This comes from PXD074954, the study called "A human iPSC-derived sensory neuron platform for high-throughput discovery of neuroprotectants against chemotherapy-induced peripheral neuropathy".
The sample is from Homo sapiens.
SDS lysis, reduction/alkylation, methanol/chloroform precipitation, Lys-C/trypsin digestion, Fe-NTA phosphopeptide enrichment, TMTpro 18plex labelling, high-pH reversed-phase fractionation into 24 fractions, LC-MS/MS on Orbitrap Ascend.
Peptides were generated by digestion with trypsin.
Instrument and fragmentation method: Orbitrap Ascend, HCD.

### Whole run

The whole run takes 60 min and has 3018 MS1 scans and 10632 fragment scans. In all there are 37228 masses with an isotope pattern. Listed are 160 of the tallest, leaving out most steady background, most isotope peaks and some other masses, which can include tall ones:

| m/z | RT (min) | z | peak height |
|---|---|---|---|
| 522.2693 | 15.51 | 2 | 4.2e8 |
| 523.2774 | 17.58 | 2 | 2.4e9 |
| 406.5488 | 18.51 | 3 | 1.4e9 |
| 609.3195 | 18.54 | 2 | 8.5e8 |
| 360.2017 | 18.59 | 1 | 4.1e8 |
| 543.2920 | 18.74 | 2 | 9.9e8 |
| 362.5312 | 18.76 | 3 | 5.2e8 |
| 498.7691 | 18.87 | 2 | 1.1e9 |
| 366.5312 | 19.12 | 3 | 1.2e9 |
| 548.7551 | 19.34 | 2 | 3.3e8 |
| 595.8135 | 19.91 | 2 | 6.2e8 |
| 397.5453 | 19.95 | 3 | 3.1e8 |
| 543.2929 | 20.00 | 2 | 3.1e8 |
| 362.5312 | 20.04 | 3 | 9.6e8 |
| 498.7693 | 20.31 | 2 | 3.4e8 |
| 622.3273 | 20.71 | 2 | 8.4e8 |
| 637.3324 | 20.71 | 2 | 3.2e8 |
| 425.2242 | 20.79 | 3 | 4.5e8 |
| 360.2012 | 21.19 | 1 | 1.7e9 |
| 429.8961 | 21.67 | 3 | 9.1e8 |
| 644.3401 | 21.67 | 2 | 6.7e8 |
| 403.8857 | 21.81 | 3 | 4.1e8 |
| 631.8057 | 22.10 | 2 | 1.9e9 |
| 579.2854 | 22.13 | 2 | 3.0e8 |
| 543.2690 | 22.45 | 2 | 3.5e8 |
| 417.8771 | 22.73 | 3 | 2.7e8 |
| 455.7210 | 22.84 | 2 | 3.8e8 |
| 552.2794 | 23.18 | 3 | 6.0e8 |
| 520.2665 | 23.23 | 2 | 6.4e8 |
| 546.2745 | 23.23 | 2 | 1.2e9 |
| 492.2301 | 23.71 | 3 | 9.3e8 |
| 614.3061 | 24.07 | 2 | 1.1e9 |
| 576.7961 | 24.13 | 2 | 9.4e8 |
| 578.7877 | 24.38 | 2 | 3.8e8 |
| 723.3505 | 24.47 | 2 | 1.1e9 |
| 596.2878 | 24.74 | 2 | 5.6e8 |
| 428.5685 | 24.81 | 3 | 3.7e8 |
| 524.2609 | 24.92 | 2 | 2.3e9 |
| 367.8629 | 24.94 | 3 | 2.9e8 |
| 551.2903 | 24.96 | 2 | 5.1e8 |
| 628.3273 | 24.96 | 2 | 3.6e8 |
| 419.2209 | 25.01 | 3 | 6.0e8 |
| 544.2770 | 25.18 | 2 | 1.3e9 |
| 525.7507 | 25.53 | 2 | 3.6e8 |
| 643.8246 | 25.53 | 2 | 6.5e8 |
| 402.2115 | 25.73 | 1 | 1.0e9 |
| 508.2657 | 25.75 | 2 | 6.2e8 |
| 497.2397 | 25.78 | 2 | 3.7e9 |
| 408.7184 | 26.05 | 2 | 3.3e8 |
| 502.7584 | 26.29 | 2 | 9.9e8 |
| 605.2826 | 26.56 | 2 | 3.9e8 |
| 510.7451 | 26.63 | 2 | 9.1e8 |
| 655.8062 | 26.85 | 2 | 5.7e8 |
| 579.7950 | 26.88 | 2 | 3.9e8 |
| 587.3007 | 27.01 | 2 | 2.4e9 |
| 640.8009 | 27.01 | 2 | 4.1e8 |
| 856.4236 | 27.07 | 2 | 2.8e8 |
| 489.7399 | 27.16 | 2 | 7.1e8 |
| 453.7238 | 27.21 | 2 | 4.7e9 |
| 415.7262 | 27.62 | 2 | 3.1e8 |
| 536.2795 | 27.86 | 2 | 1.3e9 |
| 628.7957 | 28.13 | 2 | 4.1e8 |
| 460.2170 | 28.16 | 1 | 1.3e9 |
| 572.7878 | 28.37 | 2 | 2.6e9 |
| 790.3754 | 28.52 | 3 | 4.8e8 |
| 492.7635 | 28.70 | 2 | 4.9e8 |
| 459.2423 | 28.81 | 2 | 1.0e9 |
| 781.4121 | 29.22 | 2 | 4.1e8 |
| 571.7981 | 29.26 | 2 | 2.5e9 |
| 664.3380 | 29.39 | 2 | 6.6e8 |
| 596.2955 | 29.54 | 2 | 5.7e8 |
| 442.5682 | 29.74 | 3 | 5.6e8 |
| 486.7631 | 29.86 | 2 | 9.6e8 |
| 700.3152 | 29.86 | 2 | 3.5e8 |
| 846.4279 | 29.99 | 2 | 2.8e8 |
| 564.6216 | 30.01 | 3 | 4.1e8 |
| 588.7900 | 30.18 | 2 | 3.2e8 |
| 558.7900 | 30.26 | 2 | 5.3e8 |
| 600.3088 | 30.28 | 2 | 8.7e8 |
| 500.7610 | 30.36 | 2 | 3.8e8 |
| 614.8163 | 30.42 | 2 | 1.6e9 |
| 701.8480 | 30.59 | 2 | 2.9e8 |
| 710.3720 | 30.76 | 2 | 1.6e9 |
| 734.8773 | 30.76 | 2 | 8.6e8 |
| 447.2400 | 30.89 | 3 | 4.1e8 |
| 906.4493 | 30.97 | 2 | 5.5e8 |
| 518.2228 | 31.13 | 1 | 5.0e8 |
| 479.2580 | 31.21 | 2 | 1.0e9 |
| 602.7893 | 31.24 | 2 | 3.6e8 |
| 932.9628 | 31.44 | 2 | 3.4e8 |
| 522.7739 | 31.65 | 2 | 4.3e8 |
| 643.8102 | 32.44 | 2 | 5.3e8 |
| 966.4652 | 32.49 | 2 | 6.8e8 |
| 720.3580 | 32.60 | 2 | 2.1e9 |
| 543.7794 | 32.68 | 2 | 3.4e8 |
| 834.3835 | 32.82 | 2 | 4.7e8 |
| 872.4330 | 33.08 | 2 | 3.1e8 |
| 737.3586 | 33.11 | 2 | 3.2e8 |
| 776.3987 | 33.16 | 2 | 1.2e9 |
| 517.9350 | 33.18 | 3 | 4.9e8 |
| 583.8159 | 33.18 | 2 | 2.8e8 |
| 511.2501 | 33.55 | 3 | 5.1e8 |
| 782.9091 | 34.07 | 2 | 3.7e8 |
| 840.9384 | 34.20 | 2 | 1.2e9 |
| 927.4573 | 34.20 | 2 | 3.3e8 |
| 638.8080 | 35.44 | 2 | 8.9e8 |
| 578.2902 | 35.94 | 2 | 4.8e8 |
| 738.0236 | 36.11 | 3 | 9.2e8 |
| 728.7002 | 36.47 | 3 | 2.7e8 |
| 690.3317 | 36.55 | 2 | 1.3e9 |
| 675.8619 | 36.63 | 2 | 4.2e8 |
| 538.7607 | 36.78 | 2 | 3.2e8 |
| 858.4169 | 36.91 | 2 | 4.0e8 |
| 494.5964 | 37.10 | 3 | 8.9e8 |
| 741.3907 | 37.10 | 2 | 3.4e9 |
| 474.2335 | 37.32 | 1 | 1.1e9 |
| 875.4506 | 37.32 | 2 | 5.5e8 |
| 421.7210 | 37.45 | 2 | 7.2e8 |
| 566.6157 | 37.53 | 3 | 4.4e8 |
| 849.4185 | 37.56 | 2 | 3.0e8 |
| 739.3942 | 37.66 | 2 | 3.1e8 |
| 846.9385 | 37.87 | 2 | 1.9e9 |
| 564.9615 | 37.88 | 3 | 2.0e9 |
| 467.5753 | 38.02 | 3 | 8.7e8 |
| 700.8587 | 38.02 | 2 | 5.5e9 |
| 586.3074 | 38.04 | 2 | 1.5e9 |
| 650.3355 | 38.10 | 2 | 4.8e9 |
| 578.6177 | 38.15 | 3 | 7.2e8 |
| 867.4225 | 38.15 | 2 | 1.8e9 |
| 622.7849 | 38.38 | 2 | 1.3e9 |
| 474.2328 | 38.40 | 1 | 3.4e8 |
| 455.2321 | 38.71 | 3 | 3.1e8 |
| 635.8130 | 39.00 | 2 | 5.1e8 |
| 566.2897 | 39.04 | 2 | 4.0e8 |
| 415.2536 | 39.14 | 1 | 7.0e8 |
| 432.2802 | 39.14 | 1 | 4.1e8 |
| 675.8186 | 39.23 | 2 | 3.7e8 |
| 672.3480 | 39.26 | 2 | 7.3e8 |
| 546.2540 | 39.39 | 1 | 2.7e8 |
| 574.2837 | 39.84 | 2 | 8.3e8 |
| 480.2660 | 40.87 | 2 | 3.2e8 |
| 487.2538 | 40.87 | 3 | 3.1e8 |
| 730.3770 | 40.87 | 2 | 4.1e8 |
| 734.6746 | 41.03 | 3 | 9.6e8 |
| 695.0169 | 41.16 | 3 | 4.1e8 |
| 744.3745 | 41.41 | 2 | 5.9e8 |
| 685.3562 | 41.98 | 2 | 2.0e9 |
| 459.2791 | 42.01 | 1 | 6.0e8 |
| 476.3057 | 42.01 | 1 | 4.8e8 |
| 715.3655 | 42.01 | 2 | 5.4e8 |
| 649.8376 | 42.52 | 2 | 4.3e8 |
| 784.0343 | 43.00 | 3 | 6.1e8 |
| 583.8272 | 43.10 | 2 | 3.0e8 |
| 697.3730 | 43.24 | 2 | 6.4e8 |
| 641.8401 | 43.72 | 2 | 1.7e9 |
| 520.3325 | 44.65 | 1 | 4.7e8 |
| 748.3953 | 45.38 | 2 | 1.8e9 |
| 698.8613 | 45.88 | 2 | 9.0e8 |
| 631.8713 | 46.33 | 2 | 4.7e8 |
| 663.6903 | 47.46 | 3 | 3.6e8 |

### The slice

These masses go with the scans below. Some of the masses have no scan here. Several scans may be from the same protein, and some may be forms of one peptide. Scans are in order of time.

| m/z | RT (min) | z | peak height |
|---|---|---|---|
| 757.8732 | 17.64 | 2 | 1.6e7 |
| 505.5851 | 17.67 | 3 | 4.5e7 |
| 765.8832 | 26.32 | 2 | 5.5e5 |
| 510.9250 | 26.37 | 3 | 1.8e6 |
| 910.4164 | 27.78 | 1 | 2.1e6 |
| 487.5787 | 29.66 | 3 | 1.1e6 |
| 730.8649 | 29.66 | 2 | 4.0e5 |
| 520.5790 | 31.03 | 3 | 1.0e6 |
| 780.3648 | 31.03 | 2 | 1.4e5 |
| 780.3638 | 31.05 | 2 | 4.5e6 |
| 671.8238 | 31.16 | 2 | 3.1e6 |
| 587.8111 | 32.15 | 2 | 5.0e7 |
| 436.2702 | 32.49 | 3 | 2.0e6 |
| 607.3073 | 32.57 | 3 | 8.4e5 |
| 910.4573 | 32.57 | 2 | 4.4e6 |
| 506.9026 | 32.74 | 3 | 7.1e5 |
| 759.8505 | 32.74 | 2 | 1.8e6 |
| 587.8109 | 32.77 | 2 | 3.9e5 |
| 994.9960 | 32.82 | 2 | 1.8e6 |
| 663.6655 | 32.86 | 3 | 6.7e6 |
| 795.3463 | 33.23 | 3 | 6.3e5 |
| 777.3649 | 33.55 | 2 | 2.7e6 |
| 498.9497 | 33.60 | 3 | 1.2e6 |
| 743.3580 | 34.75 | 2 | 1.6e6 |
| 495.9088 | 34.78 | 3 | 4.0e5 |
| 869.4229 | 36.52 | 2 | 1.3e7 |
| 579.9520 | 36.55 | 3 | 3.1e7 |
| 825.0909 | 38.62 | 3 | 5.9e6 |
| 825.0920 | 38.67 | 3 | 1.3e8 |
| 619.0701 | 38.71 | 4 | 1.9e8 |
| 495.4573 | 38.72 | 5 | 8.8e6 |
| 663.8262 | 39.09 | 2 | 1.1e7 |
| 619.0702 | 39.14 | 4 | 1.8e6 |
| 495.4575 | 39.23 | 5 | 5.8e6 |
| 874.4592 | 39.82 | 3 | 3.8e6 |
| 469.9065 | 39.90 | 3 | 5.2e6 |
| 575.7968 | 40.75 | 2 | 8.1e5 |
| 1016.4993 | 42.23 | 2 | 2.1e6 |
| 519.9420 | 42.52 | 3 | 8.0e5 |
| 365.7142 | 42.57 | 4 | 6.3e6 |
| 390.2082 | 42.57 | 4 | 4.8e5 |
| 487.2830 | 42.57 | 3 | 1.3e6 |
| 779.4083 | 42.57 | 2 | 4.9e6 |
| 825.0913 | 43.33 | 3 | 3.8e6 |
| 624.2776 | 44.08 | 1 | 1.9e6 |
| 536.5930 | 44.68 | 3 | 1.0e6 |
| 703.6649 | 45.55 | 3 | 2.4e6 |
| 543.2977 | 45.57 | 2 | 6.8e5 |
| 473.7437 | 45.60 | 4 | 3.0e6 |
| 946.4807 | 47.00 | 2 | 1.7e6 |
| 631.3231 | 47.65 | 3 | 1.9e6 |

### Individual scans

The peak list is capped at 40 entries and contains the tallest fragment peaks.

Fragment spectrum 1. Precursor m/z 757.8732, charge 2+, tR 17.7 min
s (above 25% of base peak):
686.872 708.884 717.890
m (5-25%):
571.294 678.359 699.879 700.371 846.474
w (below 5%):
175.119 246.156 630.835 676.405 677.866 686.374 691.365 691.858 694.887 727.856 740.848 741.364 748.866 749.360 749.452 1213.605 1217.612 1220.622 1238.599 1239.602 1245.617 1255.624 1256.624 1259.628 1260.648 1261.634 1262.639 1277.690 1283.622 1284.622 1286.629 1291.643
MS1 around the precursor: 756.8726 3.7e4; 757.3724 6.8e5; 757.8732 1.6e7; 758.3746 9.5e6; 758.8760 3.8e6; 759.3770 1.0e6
Assigned peaks: 175.119 y1+, 246.156 y2+, 571.294 y5+, 676.405 b3+, 708.884 precursor-H3PO4++, 741.364 y7-H3PO4+, 748.866 precursor-H2O++, 749.360 precursor-NH3++, 846.474 b5-H3PO4+
Sequences that fit:
- (+304.21)-TNRTS(+79.97)PNNAR, probability 0.85

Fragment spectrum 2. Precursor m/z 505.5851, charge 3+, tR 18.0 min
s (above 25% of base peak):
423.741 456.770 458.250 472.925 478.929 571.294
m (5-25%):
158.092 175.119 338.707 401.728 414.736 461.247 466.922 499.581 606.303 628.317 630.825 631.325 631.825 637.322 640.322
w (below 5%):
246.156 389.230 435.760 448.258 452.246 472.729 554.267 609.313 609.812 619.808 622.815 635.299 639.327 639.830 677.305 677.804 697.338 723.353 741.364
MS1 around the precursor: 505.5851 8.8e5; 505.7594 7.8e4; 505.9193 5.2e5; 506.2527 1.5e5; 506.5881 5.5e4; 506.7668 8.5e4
The same neutral mass as scan 1, at another charge and at about the same time. Recurring here: scan 1's y1+, y2+ and y5+.
Assigned peaks: 158.092 y1-NH3+, 175.119 y1+, 246.156 y2+, 338.707 b3++, 389.230 b4++, 423.741 b5-H3PO4++, 472.729 b5++, 472.925 precursor-H3PO4+++, 499.581 precursor-H2O+++, 554.267 y5-NH3+, 571.294 y5+, 635.299 b8++, 640.322 y6-H3PO4+, 741.364 y7-H3PO4+
Sequences that fit:
- (+304.21)-TNRTS(+79.97)PNNAR, probability 0.99

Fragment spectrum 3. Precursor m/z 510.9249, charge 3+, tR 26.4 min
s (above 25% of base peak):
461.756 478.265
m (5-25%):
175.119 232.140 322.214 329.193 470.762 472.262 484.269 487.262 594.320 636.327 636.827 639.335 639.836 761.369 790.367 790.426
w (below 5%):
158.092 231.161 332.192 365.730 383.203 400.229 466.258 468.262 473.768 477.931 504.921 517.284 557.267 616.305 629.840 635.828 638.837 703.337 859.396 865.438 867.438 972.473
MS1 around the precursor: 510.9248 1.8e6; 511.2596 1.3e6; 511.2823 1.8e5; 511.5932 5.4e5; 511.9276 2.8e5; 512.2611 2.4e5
Assigned peaks: 158.092 y1-NH3+, 175.119 y1+, 231.161 b1++, 322.214 b3-H3PO4++, 365.730 b4-H3PO4++, 383.203 y3-NH3+, 400.229 y3+, 473.768 b6-H3PO4++, 478.265 precursor-H3PO4+++, 487.262 y4+, 504.921 precursor-H2O+++, 517.284 b7-H3PO4++, 557.267 b7-H2O++, 616.305 y5+, 629.840 b9-H3PO4++, 703.337 y6+, 790.367 y7+, 859.396 y8-H3PO4+, 972.473 y9-H3PO4+
Sequences that fit:
- (+304.21)-RLS(+79.97)SSESPQR, probability 0.98

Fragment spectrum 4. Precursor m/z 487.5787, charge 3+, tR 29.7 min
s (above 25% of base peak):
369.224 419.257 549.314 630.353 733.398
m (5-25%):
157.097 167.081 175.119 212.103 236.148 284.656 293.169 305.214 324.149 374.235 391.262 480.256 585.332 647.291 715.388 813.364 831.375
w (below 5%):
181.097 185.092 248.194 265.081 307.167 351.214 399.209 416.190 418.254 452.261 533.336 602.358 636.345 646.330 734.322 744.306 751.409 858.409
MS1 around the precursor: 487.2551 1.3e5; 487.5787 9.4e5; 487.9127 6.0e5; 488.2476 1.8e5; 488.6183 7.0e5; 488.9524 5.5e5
Assigned peaks: 157.097 internal PS-CO, 167.081 internal PS-H2O, 175.119 y1+, 185.092 internal PS, 212.103 internal PN, 305.214 tag ion, 324.149 y5++, 351.214 y3-H2O+, 369.224 y3+, 391.262 a1+, 416.190 y7++, 419.257 b1+, 452.261 y4-H3PO4+, 549.314 y5-H3PO4+, 602.358 a3+, 630.353 b3+, 636.345 y6-H3PO4+, 647.291 y5+, 733.398 y7-H3PO4+, 734.322 y6+, 813.364 y7-H2O+, 831.375 y7+
Sequences that fit:
- (+304.21)-NPNPSPT(+79.97)PPR, probability 0.99

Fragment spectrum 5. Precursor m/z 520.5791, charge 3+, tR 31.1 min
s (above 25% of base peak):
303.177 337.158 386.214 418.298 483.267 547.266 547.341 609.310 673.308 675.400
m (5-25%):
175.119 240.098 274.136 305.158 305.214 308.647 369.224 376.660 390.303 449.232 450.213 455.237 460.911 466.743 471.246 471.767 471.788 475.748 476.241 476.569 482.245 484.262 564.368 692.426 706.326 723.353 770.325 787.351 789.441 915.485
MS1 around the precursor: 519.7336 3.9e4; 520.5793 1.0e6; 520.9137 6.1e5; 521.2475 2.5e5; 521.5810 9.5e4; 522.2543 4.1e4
Assigned peaks: 175.119 y1+, 274.136 y5++, 303.177 y3+, 305.214 tag ion, 308.647 y6-H3PO4++, 337.158 y7-H3PO4++, 386.214 y4-CH4SO+, 390.303 a1+, 418.298 b1+, 450.213 y4+, 483.267 y5-CH4SO+, 547.266 y5+, 547.341 b2+, 673.308 y7-H3PO4+, 675.400 b3+, 787.351 y8-H3PO4+, 789.441 b4+, 915.485 b6-H3PO4+
Sequences that fit:
- (+304.21)-LEQNGS(+79.97)PM(+15.99)GAR, probability 0.99

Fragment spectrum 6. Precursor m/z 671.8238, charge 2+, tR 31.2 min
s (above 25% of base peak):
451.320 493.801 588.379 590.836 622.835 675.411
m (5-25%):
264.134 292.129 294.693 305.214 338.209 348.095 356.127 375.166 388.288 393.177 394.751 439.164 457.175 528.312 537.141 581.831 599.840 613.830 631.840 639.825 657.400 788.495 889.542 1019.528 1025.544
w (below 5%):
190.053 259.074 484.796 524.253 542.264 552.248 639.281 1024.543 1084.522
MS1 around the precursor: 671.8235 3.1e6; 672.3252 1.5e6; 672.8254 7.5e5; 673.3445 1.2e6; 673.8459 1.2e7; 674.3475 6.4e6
Assigned peaks: 190.053 b1+, 259.074 b2-H3PO4+, 305.214 tag ion, 356.127 b3-H3PO4+, 394.751 y4++, 451.320 y1+, 457.175 b4-H3PO4+, 484.796 y6-H2O++, 493.801 y6++, 528.312 y7-H3PO4++, 537.141 b4-H2O+, 588.379 y2+, 622.835 precursor-H3PO4++, 639.825 precursor-CH4SO++, 657.400 y3-H2O+, 675.411 y3+, 788.495 y4+, 889.542 y5+
Sequences that fit:
- (+42.01)-M(+15.99)S(+79.97)PTISHK(+304.21), probability 0.99

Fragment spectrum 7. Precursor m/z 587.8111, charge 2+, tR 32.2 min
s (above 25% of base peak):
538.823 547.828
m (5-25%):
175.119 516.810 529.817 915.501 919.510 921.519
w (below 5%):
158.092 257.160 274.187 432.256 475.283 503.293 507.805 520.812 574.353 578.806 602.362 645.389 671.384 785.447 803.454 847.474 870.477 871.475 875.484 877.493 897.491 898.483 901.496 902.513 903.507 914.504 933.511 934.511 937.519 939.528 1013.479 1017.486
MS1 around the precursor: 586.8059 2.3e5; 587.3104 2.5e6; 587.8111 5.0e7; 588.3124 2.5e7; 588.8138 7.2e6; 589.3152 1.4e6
Assigned peaks: 158.092 y1-NH3+, 175.119 y1+, 257.160 y2-NH3+, 274.187 y2+, 432.256 y4+, 475.283 b2-H3PO4+, 503.293 y5+, 538.823 precursor-H3PO4++, 574.353 b3-H3PO4+, 578.806 precursor-H2O++, 602.362 y6+, 645.389 b4-H3PO4+, 671.384 y7-H3PO4+, 803.454 b6-H3PO4+
Sequences that fit:
- (+304.21)-TS(+79.97)VAGTVR, probability 0.80
- (+304.21)-T(+79.97)SVAGTVR, probability 0.20
The fragments leave the site open.

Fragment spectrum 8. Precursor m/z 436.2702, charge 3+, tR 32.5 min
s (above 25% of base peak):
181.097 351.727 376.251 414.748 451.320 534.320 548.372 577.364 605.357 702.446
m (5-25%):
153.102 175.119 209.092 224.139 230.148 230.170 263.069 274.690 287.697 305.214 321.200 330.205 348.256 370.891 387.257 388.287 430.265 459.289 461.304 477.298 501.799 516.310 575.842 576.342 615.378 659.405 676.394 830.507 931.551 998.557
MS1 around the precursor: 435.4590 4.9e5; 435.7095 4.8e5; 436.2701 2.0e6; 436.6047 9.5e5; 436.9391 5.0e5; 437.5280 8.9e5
Assigned peaks: no ion series assigned
Sequences that fit: unassigned

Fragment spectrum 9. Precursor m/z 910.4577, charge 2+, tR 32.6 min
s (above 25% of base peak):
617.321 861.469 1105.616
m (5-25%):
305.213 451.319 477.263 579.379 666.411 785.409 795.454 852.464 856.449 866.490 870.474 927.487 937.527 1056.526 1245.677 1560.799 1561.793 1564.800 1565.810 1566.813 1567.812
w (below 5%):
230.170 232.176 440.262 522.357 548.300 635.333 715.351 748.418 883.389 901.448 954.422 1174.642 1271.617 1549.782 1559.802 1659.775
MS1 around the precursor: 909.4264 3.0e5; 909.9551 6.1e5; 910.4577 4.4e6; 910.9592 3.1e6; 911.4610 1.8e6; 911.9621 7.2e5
Assigned peaks: 305.213 tag ion, 451.319 y1+, 477.263 b2+, 522.357 y2+, 548.300 b3+, 579.379 y3+, 617.321 b4-H3PO4+, 666.411 y4+, 785.409 b6-H3PO4+, 795.454 y5+, 856.449 b7-H3PO4+, 861.469 precursor-H3PO4++, 866.490 y6+, 883.389 b6+, 901.448 precursor-H2O++, 927.487 b8-H3PO4+, 937.527 y7+, 954.422 b7+, 1056.526 b9-H3PO4+, 1105.616 y9+, 1174.642 y10-H3PO4+, 1245.677 y11-H3PO4+, 1271.617 b12-H3PO4+
Sequences that fit:
- (+304.21)-GDAS(+79.97)PAAAESGAK(+304.21), probability 0.99

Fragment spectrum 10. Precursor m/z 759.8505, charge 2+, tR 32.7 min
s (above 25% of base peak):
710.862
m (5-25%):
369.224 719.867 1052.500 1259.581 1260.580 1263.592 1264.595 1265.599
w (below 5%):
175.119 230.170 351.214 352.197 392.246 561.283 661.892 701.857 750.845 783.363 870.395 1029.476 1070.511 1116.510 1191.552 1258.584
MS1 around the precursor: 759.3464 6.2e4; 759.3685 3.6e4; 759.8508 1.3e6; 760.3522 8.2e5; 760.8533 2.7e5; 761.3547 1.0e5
Assigned peaks: 175.119 y1+, 351.214 y3-H2O+, 352.197 y3-NH3+, 369.224 y3+, 392.246 b1+, 710.862 precursor-H3PO4++, 750.845 precursor-H2O++, 783.363 b5+, 870.395 b6+, 1029.476 y10-H3PO4+, 1052.500 b8-H3PO4+
Sequences that fit:
- (+304.21)-SGSC(+57.02)SSLS(+79.97)PPR, probability 0.99

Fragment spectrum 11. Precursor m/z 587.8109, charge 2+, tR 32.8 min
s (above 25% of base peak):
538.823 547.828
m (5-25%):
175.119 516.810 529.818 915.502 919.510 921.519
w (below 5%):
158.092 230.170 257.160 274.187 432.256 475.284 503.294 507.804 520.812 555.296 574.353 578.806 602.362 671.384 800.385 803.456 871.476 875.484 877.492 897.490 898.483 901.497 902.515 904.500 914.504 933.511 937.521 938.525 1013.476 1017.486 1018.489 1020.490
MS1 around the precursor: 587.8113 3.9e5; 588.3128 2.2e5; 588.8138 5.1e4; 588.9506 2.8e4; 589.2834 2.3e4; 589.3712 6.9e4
Assigned peaks: 158.092 y1-NH3+, 175.119 y1+, 257.160 y2-NH3+, 274.187 y2+, 432.256 y4+, 475.284 b2-H3PO4+, 503.294 y5+, 538.823 precursor-H3PO4++, 574.353 b3-H3PO4+, 578.806 precursor-H2O++, 602.362 y6+, 671.384 y7-H3PO4+, 800.385 b5+, 803.456 b6-H3PO4+
Sequences that fit:
- (+304.21)-TS(+79.97)VAGTVR, probability 0.85
- (+304.21)-T(+79.97)SVAGTVR, probability 0.15
The fragments leave the site open.

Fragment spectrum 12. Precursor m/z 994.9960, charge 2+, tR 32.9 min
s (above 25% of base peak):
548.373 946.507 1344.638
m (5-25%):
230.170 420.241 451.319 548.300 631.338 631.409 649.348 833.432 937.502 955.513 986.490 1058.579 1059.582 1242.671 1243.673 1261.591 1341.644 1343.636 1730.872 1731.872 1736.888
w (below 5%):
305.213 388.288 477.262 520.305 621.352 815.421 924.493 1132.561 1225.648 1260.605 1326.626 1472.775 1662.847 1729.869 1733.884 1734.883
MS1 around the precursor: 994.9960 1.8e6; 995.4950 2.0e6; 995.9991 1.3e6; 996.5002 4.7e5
Assigned peaks: 305.213 tag ion, 420.241 b1+, 451.319 y1+, 477.262 b2+, 520.305 a3+, 548.300 b3+, 548.373 y2+, 621.352 a4+, 631.338 b4-H2O+, 631.409 y3-H3PO4+, 649.348 b4+, 815.421 b6-H2O+, 833.432 b6+, 986.490 precursor-NH3++, 1058.579 y7-H3PO4+, 1059.582 y7-H3PO4+ isotope, 1242.671 y9-H3PO4+, 1260.605 b10+, 1343.636 b11-H3PO4+
Sequences that fit:
- (+304.21)-DGATPSPSNET(+79.97)PK(+304.21), probability 0.99

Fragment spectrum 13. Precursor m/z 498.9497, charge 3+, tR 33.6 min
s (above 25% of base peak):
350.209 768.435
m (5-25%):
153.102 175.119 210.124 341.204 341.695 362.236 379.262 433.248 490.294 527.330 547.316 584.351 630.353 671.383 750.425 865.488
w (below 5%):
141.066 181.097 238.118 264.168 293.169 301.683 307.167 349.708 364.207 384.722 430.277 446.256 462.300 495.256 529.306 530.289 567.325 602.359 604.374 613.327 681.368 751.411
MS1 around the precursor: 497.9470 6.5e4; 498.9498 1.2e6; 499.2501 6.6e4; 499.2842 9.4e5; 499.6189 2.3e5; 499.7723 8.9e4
Assigned peaks: no ion series assigned
Sequences that fit: unidentified

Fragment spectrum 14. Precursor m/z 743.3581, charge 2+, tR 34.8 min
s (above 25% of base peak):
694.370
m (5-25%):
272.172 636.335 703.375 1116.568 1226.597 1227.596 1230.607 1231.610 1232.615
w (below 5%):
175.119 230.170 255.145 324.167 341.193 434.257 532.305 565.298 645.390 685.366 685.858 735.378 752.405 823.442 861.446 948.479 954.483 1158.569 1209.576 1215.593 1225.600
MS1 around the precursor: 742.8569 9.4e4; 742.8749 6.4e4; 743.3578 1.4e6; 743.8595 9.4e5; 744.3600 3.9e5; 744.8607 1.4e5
Assigned peaks: 175.119 y1+, 255.145 y2-NH3+, 272.172 y2+, 341.193 y3-H3PO4+, 434.257 b1+, 565.298 b2+, 636.335 b3+, 694.370 precursor-H3PO4++, 752.405 y7-H3PO4+, 823.442 y8-H3PO4+, 861.446 b5+, 948.479 b6+, 954.483 y9-H3PO4+, 1116.568 b8-H3PO4+
Sequences that fit:
- (+304.21)-EMAPQSVS(+79.97)PR, probability 0.99

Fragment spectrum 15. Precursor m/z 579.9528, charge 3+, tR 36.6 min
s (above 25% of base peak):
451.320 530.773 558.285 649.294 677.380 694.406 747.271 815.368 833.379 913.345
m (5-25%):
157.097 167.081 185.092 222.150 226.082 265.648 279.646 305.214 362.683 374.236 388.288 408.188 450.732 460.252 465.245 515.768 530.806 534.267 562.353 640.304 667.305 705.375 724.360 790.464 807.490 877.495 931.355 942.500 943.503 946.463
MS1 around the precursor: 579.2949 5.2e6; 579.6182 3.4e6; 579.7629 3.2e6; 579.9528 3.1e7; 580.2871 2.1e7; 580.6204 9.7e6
Assigned peaks: 157.097 internal PS-CO, 167.081 internal PS-H2O, 185.092 internal PS, 305.214 tag ion, 451.320 y1+, 465.245 b1+, 534.267 b2-H3PO4+, 562.353 y2-H2O+, 649.294 b3-H3PO4+, 677.380 y3-NH3+, 694.406 y3+, 747.271 b3+, 790.464 y4-NH3+, 807.490 y4+, 833.379 b5-H3PO4+, 877.495 y5-NH3+, 913.345 b5-H2O+, 931.355 b5+, 946.463 b6-H3PO4+
Sequences that fit:
- (+304.21)-C(+57.02)S(+79.97)DPSLNEK(+304.21), probability 0.99

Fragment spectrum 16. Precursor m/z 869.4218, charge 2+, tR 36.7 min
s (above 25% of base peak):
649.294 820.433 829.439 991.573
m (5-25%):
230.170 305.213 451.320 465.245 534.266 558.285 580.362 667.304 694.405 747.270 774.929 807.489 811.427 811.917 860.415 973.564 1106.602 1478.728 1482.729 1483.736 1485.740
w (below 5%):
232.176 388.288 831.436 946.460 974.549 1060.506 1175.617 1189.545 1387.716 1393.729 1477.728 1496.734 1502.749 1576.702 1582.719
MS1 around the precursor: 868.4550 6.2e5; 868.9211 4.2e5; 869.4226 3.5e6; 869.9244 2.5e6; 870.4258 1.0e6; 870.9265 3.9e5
Same neutral mass as scan 15, in a different charge state and at about the same time. Recurring here: scan 15's b1+, b3+, y1+, y3+ and y4+.
Assigned peaks: 305.213 tag ion, 451.320 y1+, 465.245 b1+, 534.266 b2-H3PO4+, 580.362 y2+, 649.294 b3-H3PO4+, 694.405 y3+, 747.270 b3+, 807.489 y4+, 820.433 precursor-H3PO4++, 860.415 precursor-H2O++, 946.460 b6-H3PO4+, 973.564 y6-H2O+, 974.549 y6-NH3+, 991.573 y6+, 1060.506 b7-H3PO4+, 1106.602 y7+, 1175.617 y8-H3PO4+, 1189.545 b8-H3PO4+
Sequences that fit:
- (+304.21)-C(+57.02)S(+79.97)DPSLNEK(+304.21), probability 0.99

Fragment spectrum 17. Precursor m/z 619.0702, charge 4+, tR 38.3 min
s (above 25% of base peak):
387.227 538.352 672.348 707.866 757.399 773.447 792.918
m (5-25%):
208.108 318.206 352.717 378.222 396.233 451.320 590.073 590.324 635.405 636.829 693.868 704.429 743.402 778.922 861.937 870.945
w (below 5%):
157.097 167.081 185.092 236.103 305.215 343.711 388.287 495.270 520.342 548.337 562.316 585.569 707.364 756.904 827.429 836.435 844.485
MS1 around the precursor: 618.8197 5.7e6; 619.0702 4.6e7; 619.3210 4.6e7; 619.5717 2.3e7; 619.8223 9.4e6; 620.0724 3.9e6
Assigned peaks: 157.097 internal PS-CO, 167.081 internal PS-H2O, 185.092 internal PS, 305.215 tag ion, 318.206 y3++, 352.717 y4-H3PO4++, 396.233 y5-H3PO4++, 451.320 y1+, 495.270 b7++, 520.342 y2-H2O+, 538.352 y2+, 562.316 b3+, 635.405 y3+, 636.829 b10++, 672.348 b11++, 704.429 y4-H3PO4+, 707.866 b12++, 757.399 b13++, 792.918 b14++, 827.429 b15-H2O++, 836.435 b15++, 870.945 b16-H3PO4++
Sequences that fit:
- (+304.21)-GEAAAERPGEAAVASS(+79.97)PSK(+304.21), probability 0.98

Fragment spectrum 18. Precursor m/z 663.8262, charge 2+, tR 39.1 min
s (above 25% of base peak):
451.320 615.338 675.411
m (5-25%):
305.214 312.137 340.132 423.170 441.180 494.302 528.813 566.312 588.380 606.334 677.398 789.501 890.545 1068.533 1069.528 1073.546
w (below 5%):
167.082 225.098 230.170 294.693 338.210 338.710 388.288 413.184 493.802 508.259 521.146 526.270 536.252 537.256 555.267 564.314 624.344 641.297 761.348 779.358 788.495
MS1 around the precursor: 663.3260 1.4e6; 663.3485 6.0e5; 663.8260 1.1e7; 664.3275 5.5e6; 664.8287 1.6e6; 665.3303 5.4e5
Relative to scan 6, this peptide measures about 16.00 Da lighter. The peaks in common include scan 6's y1+, y2+, y3+, y4+ and y6++.
Assigned peaks: 305.214 tag ion, 340.132 b3-H3PO4+, 441.180 b4-H3PO4+, 451.320 y1+, 493.802 y6++, 521.146 b4-H2O+, 588.380 y2+, 641.297 b6-H3PO4+, 675.411 y3+, 788.495 y4+
Sequences that fit:
- (+42.01)-MS(+79.97)PTISHK(+304.21), probability 0.99

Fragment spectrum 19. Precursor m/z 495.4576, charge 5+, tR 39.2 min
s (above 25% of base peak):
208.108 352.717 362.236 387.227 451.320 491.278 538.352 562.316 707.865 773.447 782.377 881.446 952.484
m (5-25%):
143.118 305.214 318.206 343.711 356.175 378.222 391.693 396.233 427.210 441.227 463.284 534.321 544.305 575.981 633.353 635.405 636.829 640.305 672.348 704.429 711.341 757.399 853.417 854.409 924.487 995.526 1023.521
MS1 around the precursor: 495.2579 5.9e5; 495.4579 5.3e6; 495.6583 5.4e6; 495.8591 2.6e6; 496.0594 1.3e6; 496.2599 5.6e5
Same neutral mass as scan 17, at another charge. Shared peaks include scan 17's b10++, b11++, b12++, b13++, y1+, y2+, y3+ and y3++.
Assigned peaks: 305.214 tag ion, 318.206 y3++, 352.717 y4-H3PO4++, 362.236 b1+, 396.233 y5-H3PO4++, 451.320 y1+, 463.284 a2+, 491.278 b2+, 534.321 a3+, 538.352 y2+, 544.305 b3-H2O+, 562.316 b3+, 633.353 b4+, 635.405 y3+, 636.829 b10++, 672.348 b11++, 704.429 y4-H3PO4+, 707.865 b12++, 757.399 b13++
Sequences that fit:
- (+304.21)-GEAAAERPGEAAVASS(+79.97)PSK(+304.21), probability 0.98

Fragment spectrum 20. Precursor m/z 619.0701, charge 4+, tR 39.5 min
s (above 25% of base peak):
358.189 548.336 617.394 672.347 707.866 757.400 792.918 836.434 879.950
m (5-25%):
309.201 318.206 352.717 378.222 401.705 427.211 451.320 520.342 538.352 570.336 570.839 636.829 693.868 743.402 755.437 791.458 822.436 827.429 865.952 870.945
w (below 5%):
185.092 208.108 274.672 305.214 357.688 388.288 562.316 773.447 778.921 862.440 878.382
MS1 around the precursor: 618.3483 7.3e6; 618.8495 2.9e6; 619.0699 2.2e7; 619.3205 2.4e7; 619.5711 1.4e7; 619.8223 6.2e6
The same neutral mass as scan 19, at another charge and at about the same time. A modification may sit on another residue here, which would move the fragments between the two sites. Shared peaks include scan 19's b3+, b10++, b11++, b12++, b13++ and y1+.
Assigned peaks: 185.092 internal SP, 305.214 tag ion, 309.201 y3-H3PO4++, 352.717 y4-H3PO4++, 358.189 y3++, 401.705 y4++, 451.320 y1+, 520.342 y2-H3PO4+, 562.316 b3+, 617.394 y3-H3PO4+, 636.829 b10++, 672.347 b11++, 707.866 b12++, 757.400 b13++, 791.458 y5-H3PO4+, 792.918 b14++, 827.429 b15-H2O++, 836.434 b15++, 870.945 b16-H2O++, 879.950 b16++
Sequences that fit:
- (+304.21)-GEAAAERPGEAAVASSPS(+79.97)K(+304.21), probability 0.85
- (+304.21)-GEAAAERPGEAAVASS(+79.97)PSK(+304.21), probability 0.10
The fragments leave the site open.

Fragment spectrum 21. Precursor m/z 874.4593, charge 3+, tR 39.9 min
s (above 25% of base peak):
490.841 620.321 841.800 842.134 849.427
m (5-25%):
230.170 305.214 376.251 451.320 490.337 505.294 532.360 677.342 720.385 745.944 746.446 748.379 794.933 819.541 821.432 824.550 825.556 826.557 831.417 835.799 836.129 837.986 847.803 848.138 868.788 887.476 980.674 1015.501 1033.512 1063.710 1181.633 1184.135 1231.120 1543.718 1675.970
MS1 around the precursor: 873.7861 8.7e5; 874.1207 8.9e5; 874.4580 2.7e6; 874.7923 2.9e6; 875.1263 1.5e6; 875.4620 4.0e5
Assigned peaks: 305.214 tag ion, 376.251 b1+, 451.320 y1+, 490.841 y3++, 505.294 b2+, 532.360 y4-H3PO4++, 620.321 b3+, 677.342 b4+, 720.385 a5+, 745.944 y8-H3PO4++, 746.446 y8-H3PO4++ isotope, 748.379 b5+, 794.933 y8++, 821.432 a6+, 831.417 b6-H2O+, 837.986 y10-H3PO4++, 841.800 precursor-H3PO4+++, 842.134 precursor-H3PO4+++ isotope, 849.427 b6+, 868.788 precursor-NH3+++, 980.674 y3+, 1015.501 b8-H2O+, 1033.512 b8+, 1063.710 y4-H3PO4+, 1543.718 b13-H3PO4+
Sequences that fit:
- (+304.21)-AEDGATPSPSNET(+79.97)PK(+304.21)K(+304.21), probability 0.99

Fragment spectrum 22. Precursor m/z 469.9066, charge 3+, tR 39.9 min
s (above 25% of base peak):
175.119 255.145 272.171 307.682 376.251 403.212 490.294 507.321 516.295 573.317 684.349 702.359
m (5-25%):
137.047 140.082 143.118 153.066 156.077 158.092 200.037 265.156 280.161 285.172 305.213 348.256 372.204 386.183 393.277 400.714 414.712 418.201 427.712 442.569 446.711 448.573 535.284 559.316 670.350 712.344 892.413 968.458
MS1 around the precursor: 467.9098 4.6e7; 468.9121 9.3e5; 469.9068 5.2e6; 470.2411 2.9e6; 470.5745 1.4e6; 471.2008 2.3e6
Assigned peaks: 158.092 y1-NH3+, 175.119 y1+, 255.145 y2-NH3+, 272.171 y2+, 305.213 tag ion, 348.256 a1+, 376.251 b1+, 386.183 y3-NH3+, 403.212 y3+, 448.573 precursor-CH4SO+++, 490.294 b2+, 516.295 y4+, 559.316 b3+, 573.317 y5+, 684.349 y6-H2O+, 702.359 y6+, 892.413 b6+, 968.458 y9-CH4SO+
Sequences that fit:
- (+304.21)-ANS(-18.01)M(+15.99)EGLMPR, probability 0.90

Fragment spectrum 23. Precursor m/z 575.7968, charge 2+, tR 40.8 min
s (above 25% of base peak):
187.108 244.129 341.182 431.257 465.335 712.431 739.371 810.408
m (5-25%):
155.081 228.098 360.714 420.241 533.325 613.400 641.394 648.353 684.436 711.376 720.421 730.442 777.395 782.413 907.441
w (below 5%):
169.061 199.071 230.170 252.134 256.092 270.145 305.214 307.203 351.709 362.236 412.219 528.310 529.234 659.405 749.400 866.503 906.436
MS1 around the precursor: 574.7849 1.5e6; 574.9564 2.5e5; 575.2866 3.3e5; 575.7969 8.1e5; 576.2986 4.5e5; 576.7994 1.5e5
Assigned peaks: 155.081 internal PG, 187.108 y2+, 244.129 y3+, 252.134 internal PGP, 305.214 tag ion, 341.182 y4+, 362.236 b1+, 412.219 y5+, 431.257 b2-H3PO4+, 528.310 b3-H3PO4+, 529.234 b2+, 641.394 b4-H3PO4+, 711.376 a4+, 712.431 b5-H3PO4+, 739.371 b4+, 782.413 a5+, 810.408 b5+, 866.503 b7-H3PO4+
Sequences that fit:
- (+304.21)-GS(+79.97)PLAPGPA, probability 0.99

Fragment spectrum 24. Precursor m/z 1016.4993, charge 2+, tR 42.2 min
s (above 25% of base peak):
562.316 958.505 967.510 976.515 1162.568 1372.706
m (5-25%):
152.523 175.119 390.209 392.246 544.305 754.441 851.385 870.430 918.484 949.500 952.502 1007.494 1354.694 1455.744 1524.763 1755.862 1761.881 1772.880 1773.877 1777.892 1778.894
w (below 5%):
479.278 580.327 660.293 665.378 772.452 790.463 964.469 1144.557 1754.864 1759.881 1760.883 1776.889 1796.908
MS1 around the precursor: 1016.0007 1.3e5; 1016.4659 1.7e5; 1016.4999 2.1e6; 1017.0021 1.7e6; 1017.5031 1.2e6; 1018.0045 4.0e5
Assigned peaks: 175.119 y1+, 390.209 y3+, 392.246 b1+, 479.278 b2+, 562.316 b3-H3PO4+, 660.293 b3+, 772.452 b5-H3PO4+, 851.385 y8+, 870.430 b5+, 964.469 y9+, 967.510 precursor-H3PO4++, 1007.494 precursor-H2O++, 1144.557 y11-H2O+, 1162.568 y11+, 1354.694 y13-H2O+, 1372.706 y13+, 1455.744 y14-H3PO4+
Sequences that fit:
- (+304.21)-SST(+79.97)PLPTISSSAENTR, probability 0.99

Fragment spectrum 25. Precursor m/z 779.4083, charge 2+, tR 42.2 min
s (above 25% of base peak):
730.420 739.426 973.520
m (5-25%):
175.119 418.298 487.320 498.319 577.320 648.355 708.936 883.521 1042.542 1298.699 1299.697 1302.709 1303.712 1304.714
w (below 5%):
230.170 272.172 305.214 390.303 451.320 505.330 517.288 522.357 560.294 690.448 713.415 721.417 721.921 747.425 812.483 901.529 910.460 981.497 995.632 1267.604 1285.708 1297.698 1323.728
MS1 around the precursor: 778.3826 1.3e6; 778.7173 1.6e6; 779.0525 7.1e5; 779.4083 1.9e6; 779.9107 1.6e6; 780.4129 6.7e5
Assigned peaks: 175.119 y1+, 305.214 tag ion, 390.303 a1+, 418.298 b1+, 487.320 b2-H3PO4+, 560.294 y5-NH3+, 577.320 y5+, 648.355 y6+, 713.415 b4-H3PO4+, 730.420 precursor-H3PO4++, 747.425 y7+, 812.483 b5-H3PO4+, 883.521 b6-H3PO4+, 910.460 b5+, 973.520 y9+, 981.497 b6+, 1042.542 y10-H3PO4+
Sequences that fit:
- (+304.21)-LS(+79.97)PEVAPPAHR, probability 0.99

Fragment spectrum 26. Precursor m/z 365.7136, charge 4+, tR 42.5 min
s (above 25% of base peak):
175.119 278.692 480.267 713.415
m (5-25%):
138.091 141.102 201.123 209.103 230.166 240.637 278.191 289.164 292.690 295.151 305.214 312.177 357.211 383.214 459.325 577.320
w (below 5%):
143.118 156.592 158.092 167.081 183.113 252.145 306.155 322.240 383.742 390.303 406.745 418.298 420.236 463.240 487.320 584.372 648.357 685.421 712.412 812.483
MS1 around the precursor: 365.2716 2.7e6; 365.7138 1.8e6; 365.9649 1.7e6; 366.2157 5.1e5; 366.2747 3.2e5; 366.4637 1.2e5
Relative to scan 25, this peptide measures about 97.98 Da lighter. Recurring here: that scan's b1+, y1+, y5+ and y6+. Moved by the same mass: scan 25's b5+ to 812.483.
Assigned peaks: 156.592 y2++, 158.092 y1-NH3+, 167.081 internal S(-18.01)P, 175.119 y1+, 209.103 internal AH, 240.637 y4++, 289.164 y5++, 295.151 y2-NH3+, 305.214 tag ion, 306.155 internal PAH, 312.177 y2+, 383.214 y3+, 390.303 a1+, 418.298 b1+, 459.325 a2+, 463.240 y4-NH3+, 480.267 y4+, 487.320 b2+, 577.320 y5+, 584.372 b3+, 648.357 y6+, 685.421 a4+, 713.415 b4+, 812.483 b5+
Sequences that fit:
- (+304.21)-LS(-18.01)PEVAPPAHR, probability 0.90

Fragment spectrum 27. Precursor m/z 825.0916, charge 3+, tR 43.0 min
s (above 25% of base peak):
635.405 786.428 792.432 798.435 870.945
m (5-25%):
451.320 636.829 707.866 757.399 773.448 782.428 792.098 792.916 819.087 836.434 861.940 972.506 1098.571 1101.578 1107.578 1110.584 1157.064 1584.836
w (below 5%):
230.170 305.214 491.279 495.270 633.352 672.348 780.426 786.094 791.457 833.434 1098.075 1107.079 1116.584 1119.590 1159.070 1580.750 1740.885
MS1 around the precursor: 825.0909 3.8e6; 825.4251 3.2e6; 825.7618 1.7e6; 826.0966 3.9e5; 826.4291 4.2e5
Same neutral mass as scan 17, at another charge, but 5 min later. The peaks in common include that scan's b10++, b11++, b12++, b13++, b14++, b15++, y1+ and y3+.
Assigned peaks: 305.214 tag ion, 451.320 y1+, 491.279 b2+, 495.270 b7++, 633.352 b4+, 635.405 y3+, 636.829 b10++, 672.348 b11++, 707.866 b12++, 757.399 b13++, 791.457 y5-H3PO4+, 792.432 precursor-H3PO4+++, 792.916 b14++, 819.087 precursor-H2O+++, 833.434 b6+, 836.434 b15++, 870.945 b16-H3PO4++, 972.506 b7-NH3+, 1584.836 b14+, 1740.885 b16-H3PO4+
Sequences that fit:
- (+304.21)-GEAAAERPGEAAVASS(+79.97)PSK(+304.21), probability 0.98

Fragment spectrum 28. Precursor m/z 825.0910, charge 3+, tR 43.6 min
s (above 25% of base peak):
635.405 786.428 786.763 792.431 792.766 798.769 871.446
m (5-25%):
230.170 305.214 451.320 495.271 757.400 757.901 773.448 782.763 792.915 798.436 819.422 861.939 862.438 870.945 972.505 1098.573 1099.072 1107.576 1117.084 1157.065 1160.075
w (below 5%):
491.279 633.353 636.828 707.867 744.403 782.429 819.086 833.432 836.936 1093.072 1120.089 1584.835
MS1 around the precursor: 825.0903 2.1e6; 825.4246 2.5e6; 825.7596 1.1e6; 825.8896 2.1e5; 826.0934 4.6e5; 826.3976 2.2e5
Same neutral mass as scan 20, at another charge, but 4 min later. A modification may sit on another residue here, which would move the fragments between the two sites. Shared peaks include scan 20's b10++, b12++, b13++, b14++ and y1+.
Assigned peaks: 305.214 tag ion, 451.320 y1+, 491.279 b2+, 495.271 b7++, 633.353 b4+, 635.405 y3+, 636.828 b10++, 707.867 b12++, 757.400 b13++, 757.901 b13++ isotope, 792.431 precursor-H3PO4+++, 792.766 precursor-H3PO4+++ isotope, 792.915 b14++, 819.086 precursor-H2O+++, 819.422 precursor-NH3+++, 833.432 b6+, 870.945 b16-H3PO4++, 871.446 b16-H3PO4++ isotope, 972.505 b7-NH3+, 1584.835 b14+
Sequences that fit:
- (+304.21)-GEAAAERPGEAAVASS(+79.97)PSK(+304.21), probability 0.90
- (+304.21)-GEAAAERPGEAAVAS(+79.97)SPSK(+304.21), probability 0.10
The fragments leave the site open.

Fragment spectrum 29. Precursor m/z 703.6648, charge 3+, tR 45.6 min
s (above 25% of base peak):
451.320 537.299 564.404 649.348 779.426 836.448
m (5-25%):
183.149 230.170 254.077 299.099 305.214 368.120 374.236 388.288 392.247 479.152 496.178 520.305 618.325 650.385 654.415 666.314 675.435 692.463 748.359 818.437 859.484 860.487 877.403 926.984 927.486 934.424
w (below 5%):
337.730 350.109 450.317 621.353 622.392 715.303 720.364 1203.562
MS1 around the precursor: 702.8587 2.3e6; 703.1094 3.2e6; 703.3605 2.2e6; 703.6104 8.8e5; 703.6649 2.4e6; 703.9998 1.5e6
Assigned peaks: 305.214 tag ion, 451.320 y1+, 537.299 b2-H3PO4+, 564.404 y2+, 650.385 b3-H3PO4+, 675.435 y3-NH3+, 692.463 y3+, 720.364 a3+, 748.359 b3+, 779.426 b4-H3PO4+, 836.448 b5-H3PO4+, 877.403 b4+, 934.424 b5+
Sequences that fit:
- (+304.21)-S(+79.97)YLEGSS(+79.97)DNQLK(+304.21), probability 0.75
- (+304.21)-S(+79.97)YLEGS(+79.97)SDNQLK(+304.21), probability 0.20
The fragments leave the site open.

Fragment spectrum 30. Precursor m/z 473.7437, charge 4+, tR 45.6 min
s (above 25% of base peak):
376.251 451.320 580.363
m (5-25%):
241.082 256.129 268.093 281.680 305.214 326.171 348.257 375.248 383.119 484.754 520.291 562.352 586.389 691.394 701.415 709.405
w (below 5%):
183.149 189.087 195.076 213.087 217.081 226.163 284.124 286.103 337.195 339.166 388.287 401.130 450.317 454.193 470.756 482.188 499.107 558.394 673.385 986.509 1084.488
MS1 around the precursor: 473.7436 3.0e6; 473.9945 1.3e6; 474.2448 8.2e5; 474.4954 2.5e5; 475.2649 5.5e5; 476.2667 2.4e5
Assigned peaks: 189.087 internal DT-CO, 217.081 internal DT, 226.163 y1++, 281.680 y2-H2O++, 305.214 tag ion, 326.171 internal PID, 348.257 a1+, 376.251 b1+, 451.320 y1+, 499.107 internal DTS(+79.97)D, 558.394 a3+, 562.352 y2-H2O+, 580.363 y2+, 586.389 b3+, 691.394 y3-H2O+, 701.415 b4+, 709.405 y3+, 986.509 b7-H3PO4+, 1084.488 b7+
Sequences that fit:
- (+304.21)-APIDTS(+79.97)DVEEK(+304.21), probability 0.70
- (+304.21)-APIDT(+79.97)SDVEEK(+304.21), probability 0.30
The fragments leave the site open.

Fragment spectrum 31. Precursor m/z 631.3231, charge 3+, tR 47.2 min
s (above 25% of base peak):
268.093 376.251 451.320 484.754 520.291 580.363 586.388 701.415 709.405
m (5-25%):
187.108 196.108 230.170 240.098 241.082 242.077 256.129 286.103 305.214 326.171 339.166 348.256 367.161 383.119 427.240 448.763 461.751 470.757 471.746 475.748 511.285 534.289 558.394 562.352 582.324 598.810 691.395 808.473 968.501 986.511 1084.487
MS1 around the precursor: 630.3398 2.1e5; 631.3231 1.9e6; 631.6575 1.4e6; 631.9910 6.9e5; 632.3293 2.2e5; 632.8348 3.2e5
Assigned peaks: 305.214 tag ion, 326.171 internal PID, 348.256 a1+, 376.251 b1+, 451.320 y1+, 558.394 a3+, 562.352 y2-H2O+, 580.363 y2+, 586.388 b3+, 691.395 y3-H2O+, 701.415 b4+, 709.405 y3+, 808.473 y4+, 986.511 b7-H3PO4+, 1084.487 b7+
Sequences that fit:
- (+304.21)-APIDTS(+79.97)DVEEK(+304.21), probability 0.55
- (+304.21)-APIDT(+79.97)SDVEEK(+304.21), probability 0.40
The fragments leave the site open.

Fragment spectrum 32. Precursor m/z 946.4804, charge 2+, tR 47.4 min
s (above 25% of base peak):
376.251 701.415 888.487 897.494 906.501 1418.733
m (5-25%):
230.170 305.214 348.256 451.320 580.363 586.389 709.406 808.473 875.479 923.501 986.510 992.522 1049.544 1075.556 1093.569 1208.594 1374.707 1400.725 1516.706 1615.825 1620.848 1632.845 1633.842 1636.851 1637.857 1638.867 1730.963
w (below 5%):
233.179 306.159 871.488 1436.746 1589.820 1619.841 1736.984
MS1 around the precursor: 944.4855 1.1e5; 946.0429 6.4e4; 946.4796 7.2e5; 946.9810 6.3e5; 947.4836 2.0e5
Assigned peaks: 305.214 tag ion, 348.256 a1+, 376.251 b1+, 451.320 y1+, 580.363 y2+, 586.389 b3+, 701.415 b4+, 709.406 y3+, 808.473 y4+, 871.488 b6-H3PO4+, 897.494 precursor-H3PO4++, 923.501 y5+, 986.510 b7-H3PO4+, 992.522 y6-H3PO4+, 1093.569 y7-H3PO4+, 1208.594 y8-H3PO4+, 1418.733 y10-H3PO4+, 1516.706 y10+
Sequences that fit:
- (+304.21)-APIDTS(+79.97)DVEEK(+304.21), probability 0.95

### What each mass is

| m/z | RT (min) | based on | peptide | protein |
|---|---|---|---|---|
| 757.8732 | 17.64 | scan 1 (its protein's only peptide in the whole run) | (+304.21)-TNRTS(+79.97)PNNAR | CDYL (rests on one peptide) |
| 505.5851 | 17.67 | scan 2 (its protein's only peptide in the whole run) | (+304.21)-TNRTS(+79.97)PNNAR | CDYL (rests on one peptide) |
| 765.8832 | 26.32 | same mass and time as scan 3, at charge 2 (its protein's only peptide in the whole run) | (+304.21)-RLS(+79.97)SSESPQR | TSPYL2 (rests on one peptide) |
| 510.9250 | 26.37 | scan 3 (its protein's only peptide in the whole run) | (+304.21)-RLS(+79.97)SSESPQR | TSPYL2 (rests on one peptide) |
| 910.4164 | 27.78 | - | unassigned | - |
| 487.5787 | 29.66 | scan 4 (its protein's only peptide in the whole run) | (+304.21)-NPNPSPT(+79.97)PPR | KAT2B (rests on one peptide) |
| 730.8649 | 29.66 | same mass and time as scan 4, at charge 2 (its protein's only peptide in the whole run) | (+304.21)-NPNPSPT(+79.97)PPR | KAT2B (rests on one peptide) |
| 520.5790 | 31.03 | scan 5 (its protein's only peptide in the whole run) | (+304.21)-LEQNGS(+79.97)PM(+15.99)GAR | SATB2 (rests on one peptide) |
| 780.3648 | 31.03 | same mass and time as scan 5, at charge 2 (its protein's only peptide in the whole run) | (+304.21)-LEQNGS(+79.97)PM(+15.99)GAR | SATB2 (rests on one peptide) |
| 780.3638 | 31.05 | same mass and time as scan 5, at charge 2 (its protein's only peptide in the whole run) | (+304.21)-LEQNGS(+79.97)PM(+15.99)GAR | SATB2 (rests on one peptide) |
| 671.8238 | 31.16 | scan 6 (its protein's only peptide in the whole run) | (+42.01)-M(+15.99)S(+79.97)PTISHK(+304.21) | SLC33A1 (rests on one peptide) |
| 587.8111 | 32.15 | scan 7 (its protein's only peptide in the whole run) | (+304.21)-TS(+79.97)VAGTVR (site uncertain) | SIRT1 (rests on one peptide) |
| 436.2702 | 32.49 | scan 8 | unassigned | - |
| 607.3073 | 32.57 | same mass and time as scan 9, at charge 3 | (+304.21)-GDAS(+79.97)PAAAESGAK(+304.21) | MARCKS |
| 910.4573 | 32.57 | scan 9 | (+304.21)-GDAS(+79.97)PAAAESGAK(+304.21) | MARCKS |
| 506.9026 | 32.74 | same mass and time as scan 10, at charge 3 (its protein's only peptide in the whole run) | (+304.21)-SGSC(+57.02)SSLS(+79.97)PPR | SPEN (rests on one peptide) |
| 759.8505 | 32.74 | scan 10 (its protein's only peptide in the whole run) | (+304.21)-SGSC(+57.02)SSLS(+79.97)PPR | SPEN (rests on one peptide) |
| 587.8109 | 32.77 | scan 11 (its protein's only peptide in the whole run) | (+304.21)-TS(+79.97)VAGTVR (site uncertain) | SIRT1 (rests on one peptide) |
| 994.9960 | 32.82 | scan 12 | (+304.21)-DGATPSPSNET(+79.97)PK(+304.21) | MARCKS |
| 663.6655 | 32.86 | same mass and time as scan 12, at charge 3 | (+304.21)-DGATPSPSNET(+79.97)PK(+304.21) | MARCKS |
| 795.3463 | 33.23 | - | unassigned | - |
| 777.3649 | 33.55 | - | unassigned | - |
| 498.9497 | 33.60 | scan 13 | unassigned | - |
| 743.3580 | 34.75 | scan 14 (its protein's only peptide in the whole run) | (+304.21)-EMAPQSVS(+79.97)PR | PROX1 (rests on one peptide) |
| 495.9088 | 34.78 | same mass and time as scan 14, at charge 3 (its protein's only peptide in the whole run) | (+304.21)-EMAPQSVS(+79.97)PR | PROX1 (rests on one peptide) |
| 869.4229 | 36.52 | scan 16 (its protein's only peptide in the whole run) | (+304.21)-C(+57.02)S(+79.97)DPSLNEK(+304.21) | MTMR3 (rests on one peptide) |
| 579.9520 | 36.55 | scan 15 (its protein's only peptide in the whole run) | (+304.21)-C(+57.02)S(+79.97)DPSLNEK(+304.21) | MTMR3 (rests on one peptide) |
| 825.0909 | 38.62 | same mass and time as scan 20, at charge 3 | (+304.21)-GEAAAERPGEAAVASSPS(+79.97)K(+304.21) (site uncertain) | MARCKS |
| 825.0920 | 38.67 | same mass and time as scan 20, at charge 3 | (+304.21)-GEAAAERPGEAAVASSPS(+79.97)K(+304.21) (site uncertain) | MARCKS |
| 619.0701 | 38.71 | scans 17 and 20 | (+304.21)-GEAAAERPGEAAVASS(+79.97)PSK(+304.21) | MARCKS |
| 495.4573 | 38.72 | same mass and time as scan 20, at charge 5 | (+304.21)-GEAAAERPGEAAVASSPS(+79.97)K(+304.21) (site uncertain) | MARCKS |
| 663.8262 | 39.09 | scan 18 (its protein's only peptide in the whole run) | (+42.01)-MS(+79.97)PTISHK(+304.21) | SLC33A1 (rests on one peptide) |
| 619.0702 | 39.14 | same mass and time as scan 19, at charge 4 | (+304.21)-GEAAAERPGEAAVASS(+79.97)PSK(+304.21) | MARCKS |
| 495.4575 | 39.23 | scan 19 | (+304.21)-GEAAAERPGEAAVASS(+79.97)PSK(+304.21) | MARCKS |
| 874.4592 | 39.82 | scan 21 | (+304.21)-AEDGATPSPSNET(+79.97)PK(+304.21)K(+304.21) | MARCKS |
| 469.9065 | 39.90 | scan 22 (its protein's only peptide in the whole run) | (+304.21)-ANS(-18.01)M(+15.99)EGLMPR | ADCY6 (rests on one peptide) |
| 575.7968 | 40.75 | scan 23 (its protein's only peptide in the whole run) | (+304.21)-GS(+79.97)PLAPGPA | SPATA13 (rests on one peptide) |
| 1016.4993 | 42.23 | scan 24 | (+304.21)-SST(+79.97)PLPTISSSAENTR | TMPO |
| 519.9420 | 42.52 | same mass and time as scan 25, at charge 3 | (+304.21)-LS(+79.97)PEVAPPAHR | SNIP1 |
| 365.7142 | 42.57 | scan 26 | (+304.21)-LS(-18.01)PEVAPPAHR | SNIP1 |
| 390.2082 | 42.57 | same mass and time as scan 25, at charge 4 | (+304.21)-LS(+79.97)PEVAPPAHR | SNIP1 |
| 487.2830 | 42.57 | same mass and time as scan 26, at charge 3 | (+304.21)-LS(-18.01)PEVAPPAHR | SNIP1 |
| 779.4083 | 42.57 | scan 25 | (+304.21)-LS(+79.97)PEVAPPAHR | SNIP1 |
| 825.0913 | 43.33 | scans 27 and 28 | (+304.21)-GEAAAERPGEAAVASS(+79.97)PSK(+304.21) | MARCKS |
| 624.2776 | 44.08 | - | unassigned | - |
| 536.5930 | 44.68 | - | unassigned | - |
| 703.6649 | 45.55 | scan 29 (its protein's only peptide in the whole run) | (+304.21)-S(+79.97)YLEGSS(+79.97)DNQLK(+304.21) (site uncertain) | DDX20 (rests on one peptide) |
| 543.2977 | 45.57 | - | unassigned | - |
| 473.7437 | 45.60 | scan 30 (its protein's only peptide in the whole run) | (+304.21)-APIDTS(+79.97)DVEEK(+304.21) (site uncertain) | EXOSC9 (rests on one peptide) |
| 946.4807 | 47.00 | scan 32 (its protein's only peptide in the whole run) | (+304.21)-APIDTS(+79.97)DVEEK(+304.21) | EXOSC9 (rests on one peptide) |
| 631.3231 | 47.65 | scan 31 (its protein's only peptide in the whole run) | (+304.21)-APIDTS(+79.97)DVEEK(+304.21) (site uncertain) | EXOSC9 (rests on one peptide) |

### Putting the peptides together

- Scans 9, 12, 17, 19, 20, 21, 27 and 28: 4 peptides of Myristoylated alanine-rich C-kinase substrate (MARCKS, P29966). These scans cover residues 12-30, 43-55 and 138-153 of its 332 residues.